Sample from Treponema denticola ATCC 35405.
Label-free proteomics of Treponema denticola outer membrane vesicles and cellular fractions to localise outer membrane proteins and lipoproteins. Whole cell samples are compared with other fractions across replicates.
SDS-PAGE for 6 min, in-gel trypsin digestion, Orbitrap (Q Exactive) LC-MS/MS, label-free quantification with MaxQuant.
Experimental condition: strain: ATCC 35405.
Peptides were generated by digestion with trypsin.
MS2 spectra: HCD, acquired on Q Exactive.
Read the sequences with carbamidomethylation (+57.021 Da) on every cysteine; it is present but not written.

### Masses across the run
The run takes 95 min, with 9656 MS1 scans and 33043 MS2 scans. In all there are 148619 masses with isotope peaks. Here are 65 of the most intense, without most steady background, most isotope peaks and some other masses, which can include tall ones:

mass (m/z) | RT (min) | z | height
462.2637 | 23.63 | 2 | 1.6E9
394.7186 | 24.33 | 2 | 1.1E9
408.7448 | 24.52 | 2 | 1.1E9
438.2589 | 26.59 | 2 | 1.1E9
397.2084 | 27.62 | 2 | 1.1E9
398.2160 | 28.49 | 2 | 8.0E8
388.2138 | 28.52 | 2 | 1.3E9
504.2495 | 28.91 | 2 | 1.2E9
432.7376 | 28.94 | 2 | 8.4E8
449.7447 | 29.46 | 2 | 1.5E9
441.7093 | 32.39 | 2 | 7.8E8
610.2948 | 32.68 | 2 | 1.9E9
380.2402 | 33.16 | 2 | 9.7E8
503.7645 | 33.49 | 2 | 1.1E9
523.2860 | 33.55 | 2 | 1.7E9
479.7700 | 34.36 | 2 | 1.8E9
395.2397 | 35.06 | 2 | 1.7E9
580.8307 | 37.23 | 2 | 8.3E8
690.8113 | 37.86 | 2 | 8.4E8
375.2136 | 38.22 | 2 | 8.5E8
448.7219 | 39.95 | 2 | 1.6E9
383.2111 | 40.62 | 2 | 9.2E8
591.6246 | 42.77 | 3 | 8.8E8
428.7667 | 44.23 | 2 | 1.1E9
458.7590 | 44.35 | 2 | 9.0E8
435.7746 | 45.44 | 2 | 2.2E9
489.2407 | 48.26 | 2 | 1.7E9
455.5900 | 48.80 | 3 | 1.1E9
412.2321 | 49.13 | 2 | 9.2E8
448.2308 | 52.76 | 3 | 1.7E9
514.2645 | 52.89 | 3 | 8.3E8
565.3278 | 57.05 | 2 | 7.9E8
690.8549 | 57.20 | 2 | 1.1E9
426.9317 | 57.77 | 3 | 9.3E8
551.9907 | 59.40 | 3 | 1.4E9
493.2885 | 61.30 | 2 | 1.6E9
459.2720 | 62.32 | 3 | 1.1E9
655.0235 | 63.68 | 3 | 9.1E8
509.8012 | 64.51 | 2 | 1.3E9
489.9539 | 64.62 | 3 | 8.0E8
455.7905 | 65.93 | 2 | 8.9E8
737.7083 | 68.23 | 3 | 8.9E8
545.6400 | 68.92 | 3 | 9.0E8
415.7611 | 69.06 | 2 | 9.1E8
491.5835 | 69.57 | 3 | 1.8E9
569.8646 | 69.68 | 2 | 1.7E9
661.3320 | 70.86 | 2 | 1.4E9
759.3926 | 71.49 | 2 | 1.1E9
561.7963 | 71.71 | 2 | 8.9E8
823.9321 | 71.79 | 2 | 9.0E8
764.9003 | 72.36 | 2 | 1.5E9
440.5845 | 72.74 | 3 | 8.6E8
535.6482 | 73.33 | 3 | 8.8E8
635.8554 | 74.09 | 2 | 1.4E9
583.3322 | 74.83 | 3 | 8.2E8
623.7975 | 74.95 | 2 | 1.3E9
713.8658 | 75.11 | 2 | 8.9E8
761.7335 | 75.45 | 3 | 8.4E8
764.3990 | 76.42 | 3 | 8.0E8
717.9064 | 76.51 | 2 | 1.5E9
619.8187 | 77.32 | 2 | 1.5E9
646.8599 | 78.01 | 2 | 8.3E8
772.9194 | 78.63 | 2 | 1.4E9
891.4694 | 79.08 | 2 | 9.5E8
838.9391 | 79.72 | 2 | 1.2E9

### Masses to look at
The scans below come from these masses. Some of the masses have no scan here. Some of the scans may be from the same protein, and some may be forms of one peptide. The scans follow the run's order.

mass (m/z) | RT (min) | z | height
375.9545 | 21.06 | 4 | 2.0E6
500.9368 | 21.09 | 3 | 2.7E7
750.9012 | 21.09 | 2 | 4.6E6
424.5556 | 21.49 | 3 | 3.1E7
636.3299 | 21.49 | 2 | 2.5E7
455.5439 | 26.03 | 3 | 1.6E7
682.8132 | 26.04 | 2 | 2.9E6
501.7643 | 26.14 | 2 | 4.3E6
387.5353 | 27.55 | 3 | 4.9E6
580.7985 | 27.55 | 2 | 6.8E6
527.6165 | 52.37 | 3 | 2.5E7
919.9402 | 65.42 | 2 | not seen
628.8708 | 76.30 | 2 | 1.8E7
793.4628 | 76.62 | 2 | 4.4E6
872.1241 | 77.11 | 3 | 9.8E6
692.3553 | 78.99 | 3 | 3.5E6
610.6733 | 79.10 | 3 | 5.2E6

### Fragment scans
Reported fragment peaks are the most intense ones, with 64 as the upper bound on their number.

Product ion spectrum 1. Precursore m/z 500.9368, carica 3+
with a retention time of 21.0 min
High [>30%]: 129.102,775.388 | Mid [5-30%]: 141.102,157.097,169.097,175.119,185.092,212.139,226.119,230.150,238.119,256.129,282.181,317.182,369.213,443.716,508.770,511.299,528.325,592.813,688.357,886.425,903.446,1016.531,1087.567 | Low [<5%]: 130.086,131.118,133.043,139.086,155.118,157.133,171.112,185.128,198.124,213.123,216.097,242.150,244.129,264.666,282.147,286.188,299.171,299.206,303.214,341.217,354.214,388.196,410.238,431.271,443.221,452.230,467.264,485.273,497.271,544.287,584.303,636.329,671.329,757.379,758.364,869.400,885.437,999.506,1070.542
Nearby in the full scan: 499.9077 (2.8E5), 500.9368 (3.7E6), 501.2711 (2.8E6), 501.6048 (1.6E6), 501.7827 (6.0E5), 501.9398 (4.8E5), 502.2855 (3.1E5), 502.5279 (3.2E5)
Sequence: TKSPALQSCPQKR, 0.98
Annotated peaks:
- 133.043: immonium C(cam)
- 141.102: internal PA-CO
- 157.097: internal SP-CO
- 157.133: internal AL-CO
- 169.097: internal PA
- 175.119: y1
- 185.092: internal SP
- 185.128: internal AL
- 198.124: internal PQ-CO
- 212.139: b2-H2O
- 213.123: b2-NH3
- 216.097: internal QS
- 226.119: internal PQ
- 230.150: b2
- 238.119: internal SPA-H2O
- 242.150: internal LQ
- 256.129: internal SPA
- 264.666: y4^2
- 282.181: internal PAL
- 286.188: y2-NH3
- 299.171: b3-H2O
- 303.214: y2
- 317.182: b3
- 354.214: internal PQK
- 369.213: internal SPAL
- 388.196: y6^2
- 410.238: internal PALQ
- 431.271: y3
- 443.221: y7-H2O^2
- 443.716: y7-NH3^2
- 452.230: y7^2
- 467.264: b5-H2O
- 485.273: b5
- 497.271: internal PALQS
- 508.770: y8^2
- 511.299: y4-NH3
- 528.325: y4
- 544.287: y9^2
- 584.303: y10-NH3^2
- 592.813: y10^2
- 636.329: y11^2
- 671.329: y5-NH3
- 688.357: y5
- 757.379: y6-H2O
- 758.364: y6-NH3
- 775.388: y6
- 885.437: y7-H2O
- 886.425: y7-NH3
- 903.446: y7
- 999.506: y8-NH3
- 1016.531: y8
- 1087.567: y9

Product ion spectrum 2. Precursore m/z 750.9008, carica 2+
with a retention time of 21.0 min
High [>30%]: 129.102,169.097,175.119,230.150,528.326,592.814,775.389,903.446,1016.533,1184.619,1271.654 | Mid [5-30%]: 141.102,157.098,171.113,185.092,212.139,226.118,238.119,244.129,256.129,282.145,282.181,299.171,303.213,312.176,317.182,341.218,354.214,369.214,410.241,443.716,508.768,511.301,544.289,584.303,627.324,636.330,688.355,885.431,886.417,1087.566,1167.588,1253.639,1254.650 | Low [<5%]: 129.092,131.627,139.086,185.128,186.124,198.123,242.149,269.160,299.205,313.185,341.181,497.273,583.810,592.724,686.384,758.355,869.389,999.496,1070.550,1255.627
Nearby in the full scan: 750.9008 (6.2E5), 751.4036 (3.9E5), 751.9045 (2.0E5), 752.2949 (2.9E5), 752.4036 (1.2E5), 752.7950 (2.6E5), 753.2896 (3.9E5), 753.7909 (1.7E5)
Same neutral mass as scan 1, at another charge and at about the same time. Recurring here: scan 1's y6, y7, y8, y8^2, y9, y9^2, y10^2 and y11^2.
Sequence: TKSPALQSCPQKR, 0.99
Annotated peaks:
- 141.102: internal PA-CO
- 157.098: internal SP-CO
- 169.097: internal PA
- 175.119: y1
- 185.092: internal SP
- 185.128: internal AL
- 198.123: internal PQ-CO
- 212.139: b2-H2O
- 226.118: internal PQ
- 230.150: b2
- 238.119: internal SPA-H2O
- 242.149: internal LQ
- 256.129: internal SPA
- 282.181: internal PAL
- 299.171: b3-H2O
- 303.213: y2
- 313.185: internal KSP
- 317.182: b3
- 354.214: internal PQK
- 369.214: internal SPAL
- 410.241: internal PALQ
- 443.716: y7-NH3^2
- 497.273: internal PALQS
- 508.768: y8^2
- 511.301: y4-NH3
- 528.326: y4
- 544.289: y9^2
- 583.810: y10-H2O^2
- 584.303: y10-NH3^2
- 592.814: y10^2
- 627.324: y11-H2O^2
- 636.330: y11^2
- 688.355: y5
- 758.355: y6-NH3
- 775.389: y6
- 885.431: y7-H2O
- 886.417: y7-NH3
- 903.446: y7
- 999.496: y8-NH3
- 1016.533: y8
- 1087.566: y9
- 1167.588: y10-NH3
- 1184.619: y10
- 1253.639: y11-H2O
- 1271.654: y11

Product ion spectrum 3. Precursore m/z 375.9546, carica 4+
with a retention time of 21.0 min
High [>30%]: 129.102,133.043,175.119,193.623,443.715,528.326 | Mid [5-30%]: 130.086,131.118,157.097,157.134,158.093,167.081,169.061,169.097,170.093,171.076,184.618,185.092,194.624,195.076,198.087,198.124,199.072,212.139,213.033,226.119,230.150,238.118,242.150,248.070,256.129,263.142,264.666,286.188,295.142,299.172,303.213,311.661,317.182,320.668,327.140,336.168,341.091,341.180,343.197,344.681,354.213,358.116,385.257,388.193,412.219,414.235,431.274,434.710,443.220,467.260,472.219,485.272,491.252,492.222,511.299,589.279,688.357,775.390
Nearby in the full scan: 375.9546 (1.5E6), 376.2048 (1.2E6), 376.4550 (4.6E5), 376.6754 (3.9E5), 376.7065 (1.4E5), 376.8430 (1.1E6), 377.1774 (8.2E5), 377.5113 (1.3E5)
The same neutral mass as scan 1, at another charge and at about the same time. The peaks in common include that scan's y1, y2, y3, y4, y4^2, y5, y6 and y6^2.
Sequence: TKSPALQSCPQKR, 0.98
Annotated peaks:
- 133.043: immonium C(cam)
- 157.097: internal SP-CO
- 158.093: y1-NH3
- 167.081: internal SP-H2O
- 169.097: internal PA
- 175.119: y1
- 185.092: internal SP
- 198.124: internal PQ-CO
- 212.139: b2-H2O
- 226.119: internal PQ
- 230.150: b2
- 238.118: internal SPA-H2O
- 242.150: internal LQ
- 248.070: internal SC
- 256.129: internal SPA
- 264.666: y4^2
- 286.188: y2-NH3
- 299.172: b3-H2O
- 303.213: y2
- 317.182: b3
- 336.168: y5-NH3^2
- 344.681: y5^2
- 354.213: internal PQK
- 388.193: y6^2
- 414.235: b4
- 431.274: y3
- 443.220: y7-H2O^2
- 443.715: y7-NH3^2
- 485.272: b5
- 511.299: y4-NH3
- 528.326: y4
- 688.357: y5
- 775.390: y6

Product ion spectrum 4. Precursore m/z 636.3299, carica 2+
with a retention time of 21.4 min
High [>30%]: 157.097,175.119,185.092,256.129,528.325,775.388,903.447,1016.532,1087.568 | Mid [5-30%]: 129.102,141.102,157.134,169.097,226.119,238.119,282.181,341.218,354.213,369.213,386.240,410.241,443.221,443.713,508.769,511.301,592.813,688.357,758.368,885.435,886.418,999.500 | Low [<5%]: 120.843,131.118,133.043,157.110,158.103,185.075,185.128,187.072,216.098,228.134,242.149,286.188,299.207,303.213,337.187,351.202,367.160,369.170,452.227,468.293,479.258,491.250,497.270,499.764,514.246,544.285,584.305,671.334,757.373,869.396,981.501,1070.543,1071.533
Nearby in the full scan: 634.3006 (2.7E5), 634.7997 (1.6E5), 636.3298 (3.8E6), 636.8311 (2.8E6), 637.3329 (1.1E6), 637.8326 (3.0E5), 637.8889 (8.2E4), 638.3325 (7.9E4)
Relative to scan 2, the neutral mass is about 229.14 Da lighter. The peaks in common include that scan's y5, y6, y7, y8, y8^2, y9, y9^2 and y10^2.
Sequence: SPALQSCPQKR, 0.99
Annotated peaks:
- 133.043: immonium C(cam)
- 141.102: internal PA-CO
- 157.097: a2
- 157.134: internal AL-CO
- 158.103: a2 13C
- 169.097: internal PA
- 175.119: y1
- 185.092: b2
- 185.128: internal AL
- 216.098: internal QS
- 226.119: internal PQ
- 228.134: a3
- 238.119: b3-H2O
- 242.149: internal LQ
- 256.129: b3
- 282.181: internal PAL
- 286.188: y2-NH3
- 303.213: y2
- 341.218: a4
- 351.202: b4-H2O
- 354.213: internal PQK
- 369.213: b4
- 410.241: internal PALQ
- 443.221: y7-H2O^2
- 443.713: y7-NH3^2
- 452.227: y7^2
- 479.258: b5-H2O
- 497.270: b5
- 499.764: y8-H2O^2
- 508.769: y8^2
- 511.301: y4-NH3
- 514.246: internal CPQK
- 528.325: y4
- 544.285: y9^2
- 584.305: b6
- 592.813: y10^2
- 671.334: y5-NH3
- 688.357: y5
- 757.373: y6-H2O
- 758.368: y6-NH3
- 775.388: y6
- 885.435: y7-H2O
- 886.418: y7-NH3
- 903.447: y7
- 999.500: y8-NH3
- 1016.532: y8
- 1070.543: y9-NH3
- 1087.568: y9

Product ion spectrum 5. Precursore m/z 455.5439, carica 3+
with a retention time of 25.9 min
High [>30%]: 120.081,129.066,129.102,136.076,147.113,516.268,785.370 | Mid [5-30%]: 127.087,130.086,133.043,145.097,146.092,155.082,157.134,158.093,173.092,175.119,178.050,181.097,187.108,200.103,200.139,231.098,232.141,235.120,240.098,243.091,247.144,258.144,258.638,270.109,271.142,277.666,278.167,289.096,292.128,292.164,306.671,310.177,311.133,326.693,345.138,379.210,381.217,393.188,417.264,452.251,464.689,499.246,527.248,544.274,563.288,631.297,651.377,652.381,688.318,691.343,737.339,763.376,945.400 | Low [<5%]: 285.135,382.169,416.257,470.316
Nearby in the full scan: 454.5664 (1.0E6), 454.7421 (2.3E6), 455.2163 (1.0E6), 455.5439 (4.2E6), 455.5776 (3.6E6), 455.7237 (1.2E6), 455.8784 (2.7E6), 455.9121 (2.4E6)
Sequence: KYQCPGDHFGR, 0.99
Annotated peaks:
- 120.081: immonium F
- 133.043: immonium C(cam)
- 136.076: immonium Y
- 158.093: y1-NH3
- 175.119: y1
- 232.141: y2
- 258.638: y4^2
- 270.109: internal PGD
- 292.164: b2
- 379.210: y3
- 393.188: y7^2
- 464.689: y8-NH3^2
- 499.246: y4-NH3
- 516.268: y4
- 631.297: y5
- 688.318: y6
- 785.370: y7
- 945.400: y8

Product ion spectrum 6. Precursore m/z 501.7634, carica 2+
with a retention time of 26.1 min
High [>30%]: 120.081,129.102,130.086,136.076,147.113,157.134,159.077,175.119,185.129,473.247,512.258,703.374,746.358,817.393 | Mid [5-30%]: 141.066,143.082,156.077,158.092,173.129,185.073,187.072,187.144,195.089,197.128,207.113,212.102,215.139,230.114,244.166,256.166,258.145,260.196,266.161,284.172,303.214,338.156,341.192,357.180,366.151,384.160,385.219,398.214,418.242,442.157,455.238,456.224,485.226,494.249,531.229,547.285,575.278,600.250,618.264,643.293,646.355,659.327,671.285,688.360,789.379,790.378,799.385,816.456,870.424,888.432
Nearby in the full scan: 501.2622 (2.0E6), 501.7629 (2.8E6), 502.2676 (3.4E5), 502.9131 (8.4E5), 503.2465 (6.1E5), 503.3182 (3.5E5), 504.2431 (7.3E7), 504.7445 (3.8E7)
Sequence: DALGVEDRK, 0.98
Annotated peaks:
- 129.102: y1-H2O
- 130.086: y1-NH3
- 147.113: y1
- 159.077: a2
- 187.072: b2
- 303.214: y2
- 357.180: b4
- 418.242: y3
- 547.285: y4
- 646.355: y5
- 703.374: y6
- 816.456: y7
Apparently also in the isolation window: IAASFGGGGHK [z=2] - b2 185.129, b3 256.166, y2 284.172, y3 341.192, y4 398.214, y5 455.238, y6 512.258, y7 659.327, y8 746.358, y9 817.393, y10 888.432

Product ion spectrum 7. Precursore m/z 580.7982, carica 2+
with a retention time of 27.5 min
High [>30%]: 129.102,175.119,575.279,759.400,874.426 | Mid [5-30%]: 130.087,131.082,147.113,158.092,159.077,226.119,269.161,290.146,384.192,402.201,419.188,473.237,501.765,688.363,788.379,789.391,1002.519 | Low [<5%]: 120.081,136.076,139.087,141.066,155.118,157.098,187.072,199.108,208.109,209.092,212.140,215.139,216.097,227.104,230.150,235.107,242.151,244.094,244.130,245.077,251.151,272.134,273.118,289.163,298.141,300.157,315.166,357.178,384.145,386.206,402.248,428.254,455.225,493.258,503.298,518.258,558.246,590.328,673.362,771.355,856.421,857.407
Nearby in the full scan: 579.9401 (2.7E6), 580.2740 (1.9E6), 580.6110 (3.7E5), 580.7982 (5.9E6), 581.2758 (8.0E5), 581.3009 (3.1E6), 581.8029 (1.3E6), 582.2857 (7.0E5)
Sequence: GTKDALGVEDR, 0.99
Annotated peaks:
- 129.102: internal GV-CO
- 131.082: a2
- 141.066: b2-H2O
- 157.098: internal GV
- 158.092: y1-NH3
- 159.077: b2
- 175.119: y1
- 187.072: internal DA
- 212.140: internal TK-H2O
- 230.150: internal TK
- 242.151: internal ALG
- 244.130: internal KD
- 245.077: internal ED
- 269.161: b3-H2O
- 272.134: y2-H2O
- 273.118: y2-NH3
- 290.146: y2
- 300.157: internal DAL
- 315.166: internal KDA
- 357.178: internal DALG
- 384.192: b4-H2O
- 402.201: b4
- 419.188: y3
- 428.254: internal KDAL
- 455.225: b5-H2O
- 473.237: b5
- 501.765: y9^2
- 518.258: y4
- 558.246: y5-NH3
- 575.279: y5
- 688.363: y6
- 759.400: y7
- 856.421: y8-H2O
- 857.407: y8-NH3
- 874.426: y8
- 1002.519: y9

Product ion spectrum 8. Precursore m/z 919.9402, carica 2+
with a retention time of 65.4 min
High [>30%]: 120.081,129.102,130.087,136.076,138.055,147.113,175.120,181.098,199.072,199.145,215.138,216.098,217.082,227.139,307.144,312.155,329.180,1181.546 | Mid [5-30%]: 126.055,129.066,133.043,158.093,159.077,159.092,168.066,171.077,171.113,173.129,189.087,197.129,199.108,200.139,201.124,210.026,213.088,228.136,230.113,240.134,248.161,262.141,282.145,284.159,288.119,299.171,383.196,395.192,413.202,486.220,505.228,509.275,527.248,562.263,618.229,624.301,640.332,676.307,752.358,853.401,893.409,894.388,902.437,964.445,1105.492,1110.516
Sequence: ESITNLAEQTQDNFTK, 0.99
Annotated peaks:
- 120.081: immonium F
- 129.102: y1-H2O
- 130.087: y1-NH3
- 147.113: y1
- 189.087: a2
- 199.072: b2-H2O
- 217.082: b2
- 248.161: y2
- 299.171: internal NLA
- 312.155: b3-H2O
- 329.180: internal ITN
- 413.202: b4-H2O
- 509.275: y4
- 527.248: b5-H2O
- 624.301: y5
- 640.332: b6-H2O
- 752.358: y6
- 853.401: y7
- 964.445: y8-NH3
- 1110.516: y9
- 1181.546: y10

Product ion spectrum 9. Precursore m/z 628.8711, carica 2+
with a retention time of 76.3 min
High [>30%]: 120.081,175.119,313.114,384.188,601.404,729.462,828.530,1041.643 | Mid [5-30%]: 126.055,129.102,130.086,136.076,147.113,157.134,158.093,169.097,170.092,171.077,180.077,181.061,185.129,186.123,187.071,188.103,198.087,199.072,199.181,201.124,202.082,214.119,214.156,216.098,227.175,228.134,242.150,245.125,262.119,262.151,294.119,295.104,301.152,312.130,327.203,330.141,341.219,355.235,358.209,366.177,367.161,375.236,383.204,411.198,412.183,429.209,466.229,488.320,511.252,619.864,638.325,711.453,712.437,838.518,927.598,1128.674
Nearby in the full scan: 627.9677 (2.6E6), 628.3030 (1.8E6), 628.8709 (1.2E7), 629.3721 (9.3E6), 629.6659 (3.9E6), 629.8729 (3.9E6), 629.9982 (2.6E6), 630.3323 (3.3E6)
Sequence: QSNVVQLILSR, 0.99
Annotated peaks:
- 158.093: y1-NH3
- 175.119: y1
- 186.123: internal NV-CO
- 188.103: a2
- 198.087: b2-H2O
- 199.072: b2-NH3
- 199.181: internal LI-CO
- 201.124: internal LS
- 202.082: internal SN
- 214.119: internal NV
- 214.156: internal QL-CO
- 216.098: b2
- 227.175: internal LI
- 228.134: internal VQ
- 242.150: internal QL
- 245.125: y2-NH3
- 262.151: y2
- 301.152: internal SNV
- 312.130: b3-H2O
- 313.114: b3-NH3
- 327.203: internal VVQ
- 330.141: b3
- 341.219: internal VQL
- 355.235: internal QLI
- 358.209: y3-NH3
- 375.236: y3
- 411.198: b4-H2O
- 412.183: b4-NH3
- 429.209: b4
- 488.320: y4
- 511.252: b5-NH3
- 601.404: y5
- 619.864: p-H2O^2
- 638.325: b6-H2O
- 711.453: y6-H2O
- 712.437: y6-NH3
- 729.462: y6
- 828.530: y7
- 927.598: y8
- 1041.643: y9
- 1128.674: y10

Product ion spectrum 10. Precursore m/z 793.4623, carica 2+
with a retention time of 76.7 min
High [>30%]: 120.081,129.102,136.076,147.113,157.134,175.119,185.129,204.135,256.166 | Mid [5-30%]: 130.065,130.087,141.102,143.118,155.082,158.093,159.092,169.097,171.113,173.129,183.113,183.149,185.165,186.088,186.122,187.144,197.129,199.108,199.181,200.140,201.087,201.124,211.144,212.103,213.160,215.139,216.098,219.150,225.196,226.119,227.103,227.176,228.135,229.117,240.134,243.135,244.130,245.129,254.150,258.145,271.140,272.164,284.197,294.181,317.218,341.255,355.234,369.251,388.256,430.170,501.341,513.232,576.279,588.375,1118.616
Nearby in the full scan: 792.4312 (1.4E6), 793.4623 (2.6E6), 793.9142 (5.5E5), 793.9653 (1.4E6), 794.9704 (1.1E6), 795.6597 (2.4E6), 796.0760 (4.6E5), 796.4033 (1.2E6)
Sequence: ALAIVSDSQLSLAIGK, 0.99
Annotated peaks:
- 129.102: y1-H2O
- 130.087: y1-NH3
- 147.113: y1
- 157.134: a2
- 185.129: b2
- 186.122: y2-H2O
- 204.135: y2
- 256.166: b3
- 284.197: internal AIV
- 317.218: y3
- 341.255: a4
- 355.234: internal LAIG
- 369.251: b4
- 388.256: y4
- 501.341: y5
- 588.375: y6
- 1118.616: y11

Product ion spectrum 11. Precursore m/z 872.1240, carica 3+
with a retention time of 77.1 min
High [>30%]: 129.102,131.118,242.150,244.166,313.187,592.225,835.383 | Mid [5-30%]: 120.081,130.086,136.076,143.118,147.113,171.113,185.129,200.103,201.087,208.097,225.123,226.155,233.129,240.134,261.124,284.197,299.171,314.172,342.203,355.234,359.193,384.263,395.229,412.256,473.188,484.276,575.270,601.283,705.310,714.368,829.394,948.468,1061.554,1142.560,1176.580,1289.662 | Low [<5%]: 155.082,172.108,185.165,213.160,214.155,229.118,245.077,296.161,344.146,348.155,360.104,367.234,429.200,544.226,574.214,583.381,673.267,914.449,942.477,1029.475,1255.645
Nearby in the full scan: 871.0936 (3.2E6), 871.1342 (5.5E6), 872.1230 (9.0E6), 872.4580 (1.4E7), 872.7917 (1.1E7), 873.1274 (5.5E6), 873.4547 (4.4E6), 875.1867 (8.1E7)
Sequence: IQAVIAELDDEKIDILPYSEDPK, 0.99
Annotated peaks:
- 129.102: y1-H2O
- 130.086: y1-NH3
- 136.076: immonium Y
- 143.118: internal AV-CO
- 147.113: y1
- 171.113: internal AV
- 172.108: internal QA-CO
- 185.129: internal IA
- 185.165: internal VI-CO
- 200.103: internal QA
- 201.087: internal AE
- 213.160: internal VI
- 214.155: a2
- 225.123: b2-NH3
- 226.155: y2-H2O
- 229.118: internal LD
- 233.129: internal PY-CO
- 242.150: b2
- 244.166: y2
- 245.077: internal DE
- 261.124: internal PY
- 284.197: internal AVI
- 296.161: b3-NH3
- 299.171: internal QAV
- 313.187: b3
- 314.172: internal IAE
- 342.203: internal IDI
- 344.146: internal LDD
- 348.155: internal PYS
- 355.234: internal AVIA
- 359.193: y3
- 360.104: internal DDE
- 384.263: a4
- 395.229: b4-NH3
- 412.256: b4
- 429.200: internal AELD
- 473.188: internal ELDD
- 575.270: y5
- 592.225: internal PYSED
- 835.383: y7
- 948.468: y8
- 1061.554: y9
- 1176.580: y10
- 1289.662: y11

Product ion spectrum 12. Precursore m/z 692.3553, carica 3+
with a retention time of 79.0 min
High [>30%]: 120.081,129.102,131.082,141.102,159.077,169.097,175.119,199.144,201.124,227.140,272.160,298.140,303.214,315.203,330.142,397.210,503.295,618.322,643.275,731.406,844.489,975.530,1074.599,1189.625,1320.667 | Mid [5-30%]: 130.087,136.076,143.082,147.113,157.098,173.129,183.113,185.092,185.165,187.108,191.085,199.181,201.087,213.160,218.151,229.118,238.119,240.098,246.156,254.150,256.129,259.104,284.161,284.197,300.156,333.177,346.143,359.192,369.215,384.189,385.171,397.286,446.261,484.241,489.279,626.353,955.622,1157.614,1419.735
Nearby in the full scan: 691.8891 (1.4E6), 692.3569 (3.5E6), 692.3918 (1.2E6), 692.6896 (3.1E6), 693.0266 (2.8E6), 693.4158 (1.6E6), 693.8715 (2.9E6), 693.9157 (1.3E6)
Sequence: SALSPAEVMDVMILDAEKR, 0.99
Annotated peaks:
- 131.082: a2
- 141.102: internal PA-CO
- 157.098: internal SP-CO
- 159.077: b2
- 169.097: internal PA
- 173.129: internal LS-CO
- 175.119: y1
- 183.113: internal LS-H2O
- 185.092: internal SP
- 201.087: internal AE
- 201.124: internal LS
- 229.118: internal EV
- 238.119: internal SPA-H2O
- 254.150: b3-H2O
- 256.129: internal SPA
- 272.160: b3
- 298.140: internal PAE
- 300.156: internal AEV
- 303.214: y2
- 346.143: internal VMD
- 359.192: b4
- 369.215: internal ALSP
- 385.171: internal SPAE
- 397.210: internal PAEV
- 503.295: y4
- 618.322: y5
- 643.275: internal PAEVMD
- 731.406: y6
- 844.489: y7
- 975.530: y8
- 1074.599: y9
- 1189.625: y10
- 1320.667: y11
- 1419.735: y12

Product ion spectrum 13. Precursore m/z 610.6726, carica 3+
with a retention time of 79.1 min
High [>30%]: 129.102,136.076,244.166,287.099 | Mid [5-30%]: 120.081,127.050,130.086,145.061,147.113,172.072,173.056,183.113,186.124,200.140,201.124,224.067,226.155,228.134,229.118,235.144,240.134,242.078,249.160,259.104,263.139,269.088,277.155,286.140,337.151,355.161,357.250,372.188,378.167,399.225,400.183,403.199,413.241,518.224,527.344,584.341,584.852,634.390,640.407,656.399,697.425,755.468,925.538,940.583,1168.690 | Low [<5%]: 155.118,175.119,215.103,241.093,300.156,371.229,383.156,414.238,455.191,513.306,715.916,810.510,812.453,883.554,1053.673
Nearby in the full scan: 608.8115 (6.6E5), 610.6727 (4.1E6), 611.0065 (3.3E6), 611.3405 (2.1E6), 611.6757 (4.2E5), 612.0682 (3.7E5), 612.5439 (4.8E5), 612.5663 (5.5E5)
Sequence: N(deam)GNIYVDLGKVEGLLPK, 0.90; alternatively NGN(deam)IYVDLGKVEGLLPK, 0.05
The fragments leave the site open.
Annotated peaks (first sequence):
- 129.102: y1-H2O
- 130.086: y1-NH3
- 136.076: immonium Y
- 145.061: a2
- 147.113: y1
- 172.072: internal GN
- 173.056: b2
- 186.124: internal GK
- 200.140: internal NI-CO
- 201.124: internal DL-CO
- 215.103: internal VD
- 226.155: y2-H2O
- 228.134: internal NI
- 229.118: internal DL
- 235.144: internal YV-CO
- 244.166: y2
- 249.160: internal IY-CO
- 259.104: a3
- 263.139: internal YV
- 269.088: b3-H2O
- 277.155: internal IY
- 286.140: internal DLG
- 287.099: b3
- 300.156: internal EGL
- 357.250: y3
- 372.188: a4
- 378.167: internal YVD
- 383.156: b4-NH3
- 399.225: internal VEGL
- 400.183: b4
- 413.241: internal EGLL
- 414.238: internal DLGK
- 584.852: y11^2
- 634.390: y12^2
- 656.399: y6
- 715.916: y13^2
- 755.468: y7
- 883.554: y8
- 940.583: y9
- 1053.673: y10
- 1168.690: y11

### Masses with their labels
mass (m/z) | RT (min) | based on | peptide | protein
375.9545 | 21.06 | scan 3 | TKSPALQSCPQKR | rpsL
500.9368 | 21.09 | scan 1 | TKSPALQSCPQKR | rpsL
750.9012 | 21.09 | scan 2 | TKSPALQSCPQKR | rpsL
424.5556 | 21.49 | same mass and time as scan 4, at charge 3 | SPALQSCPQKR | rpsL
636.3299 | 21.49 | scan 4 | SPALQSCPQKR | rpsL
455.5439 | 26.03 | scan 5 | KYQCPGDHFGR | nusA
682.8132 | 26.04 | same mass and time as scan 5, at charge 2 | KYQCPGDHFGR | nusA
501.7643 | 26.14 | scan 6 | DALGVEDRK | rpsL
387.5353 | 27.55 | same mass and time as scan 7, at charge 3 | GTKDALGVEDR | rpsL
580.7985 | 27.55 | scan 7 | GTKDALGVEDR | rpsL
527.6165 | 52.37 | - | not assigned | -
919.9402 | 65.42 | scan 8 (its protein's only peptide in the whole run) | ESITNLAEQTQDNFTK | ogt (rests on one peptide)
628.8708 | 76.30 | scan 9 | QSNVVQLILSR | nusA
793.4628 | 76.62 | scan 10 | ALAIVSDSQLSLAIGK | nusA
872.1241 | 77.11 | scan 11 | IQAVIAELDDEKIDILPYSEDPK | nusA
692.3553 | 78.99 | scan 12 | SALSPAEVMDVMILDAEKR | nusA
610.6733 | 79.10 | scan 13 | N(deam)GNIYVDLGKVEGLLPK (site uncertain) | nusA

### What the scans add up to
- Scans 1, 2, 3, 4, 6 and 7: 4 peptides of Small ribosomal subunit protein uS12 (rpsL, Q73NV5). These scans cover residues 19-31 and 100-111 of its 124 residues.
- Scans 5, 9, 10, 11, 12 and 13: 6 peptides of Transcription termination/antitermination protein NusA (nusA, Q73NP5). These scans cover residues 143-170, 192-202, 262-284, 289-307 and 309-324 of its 495 residues.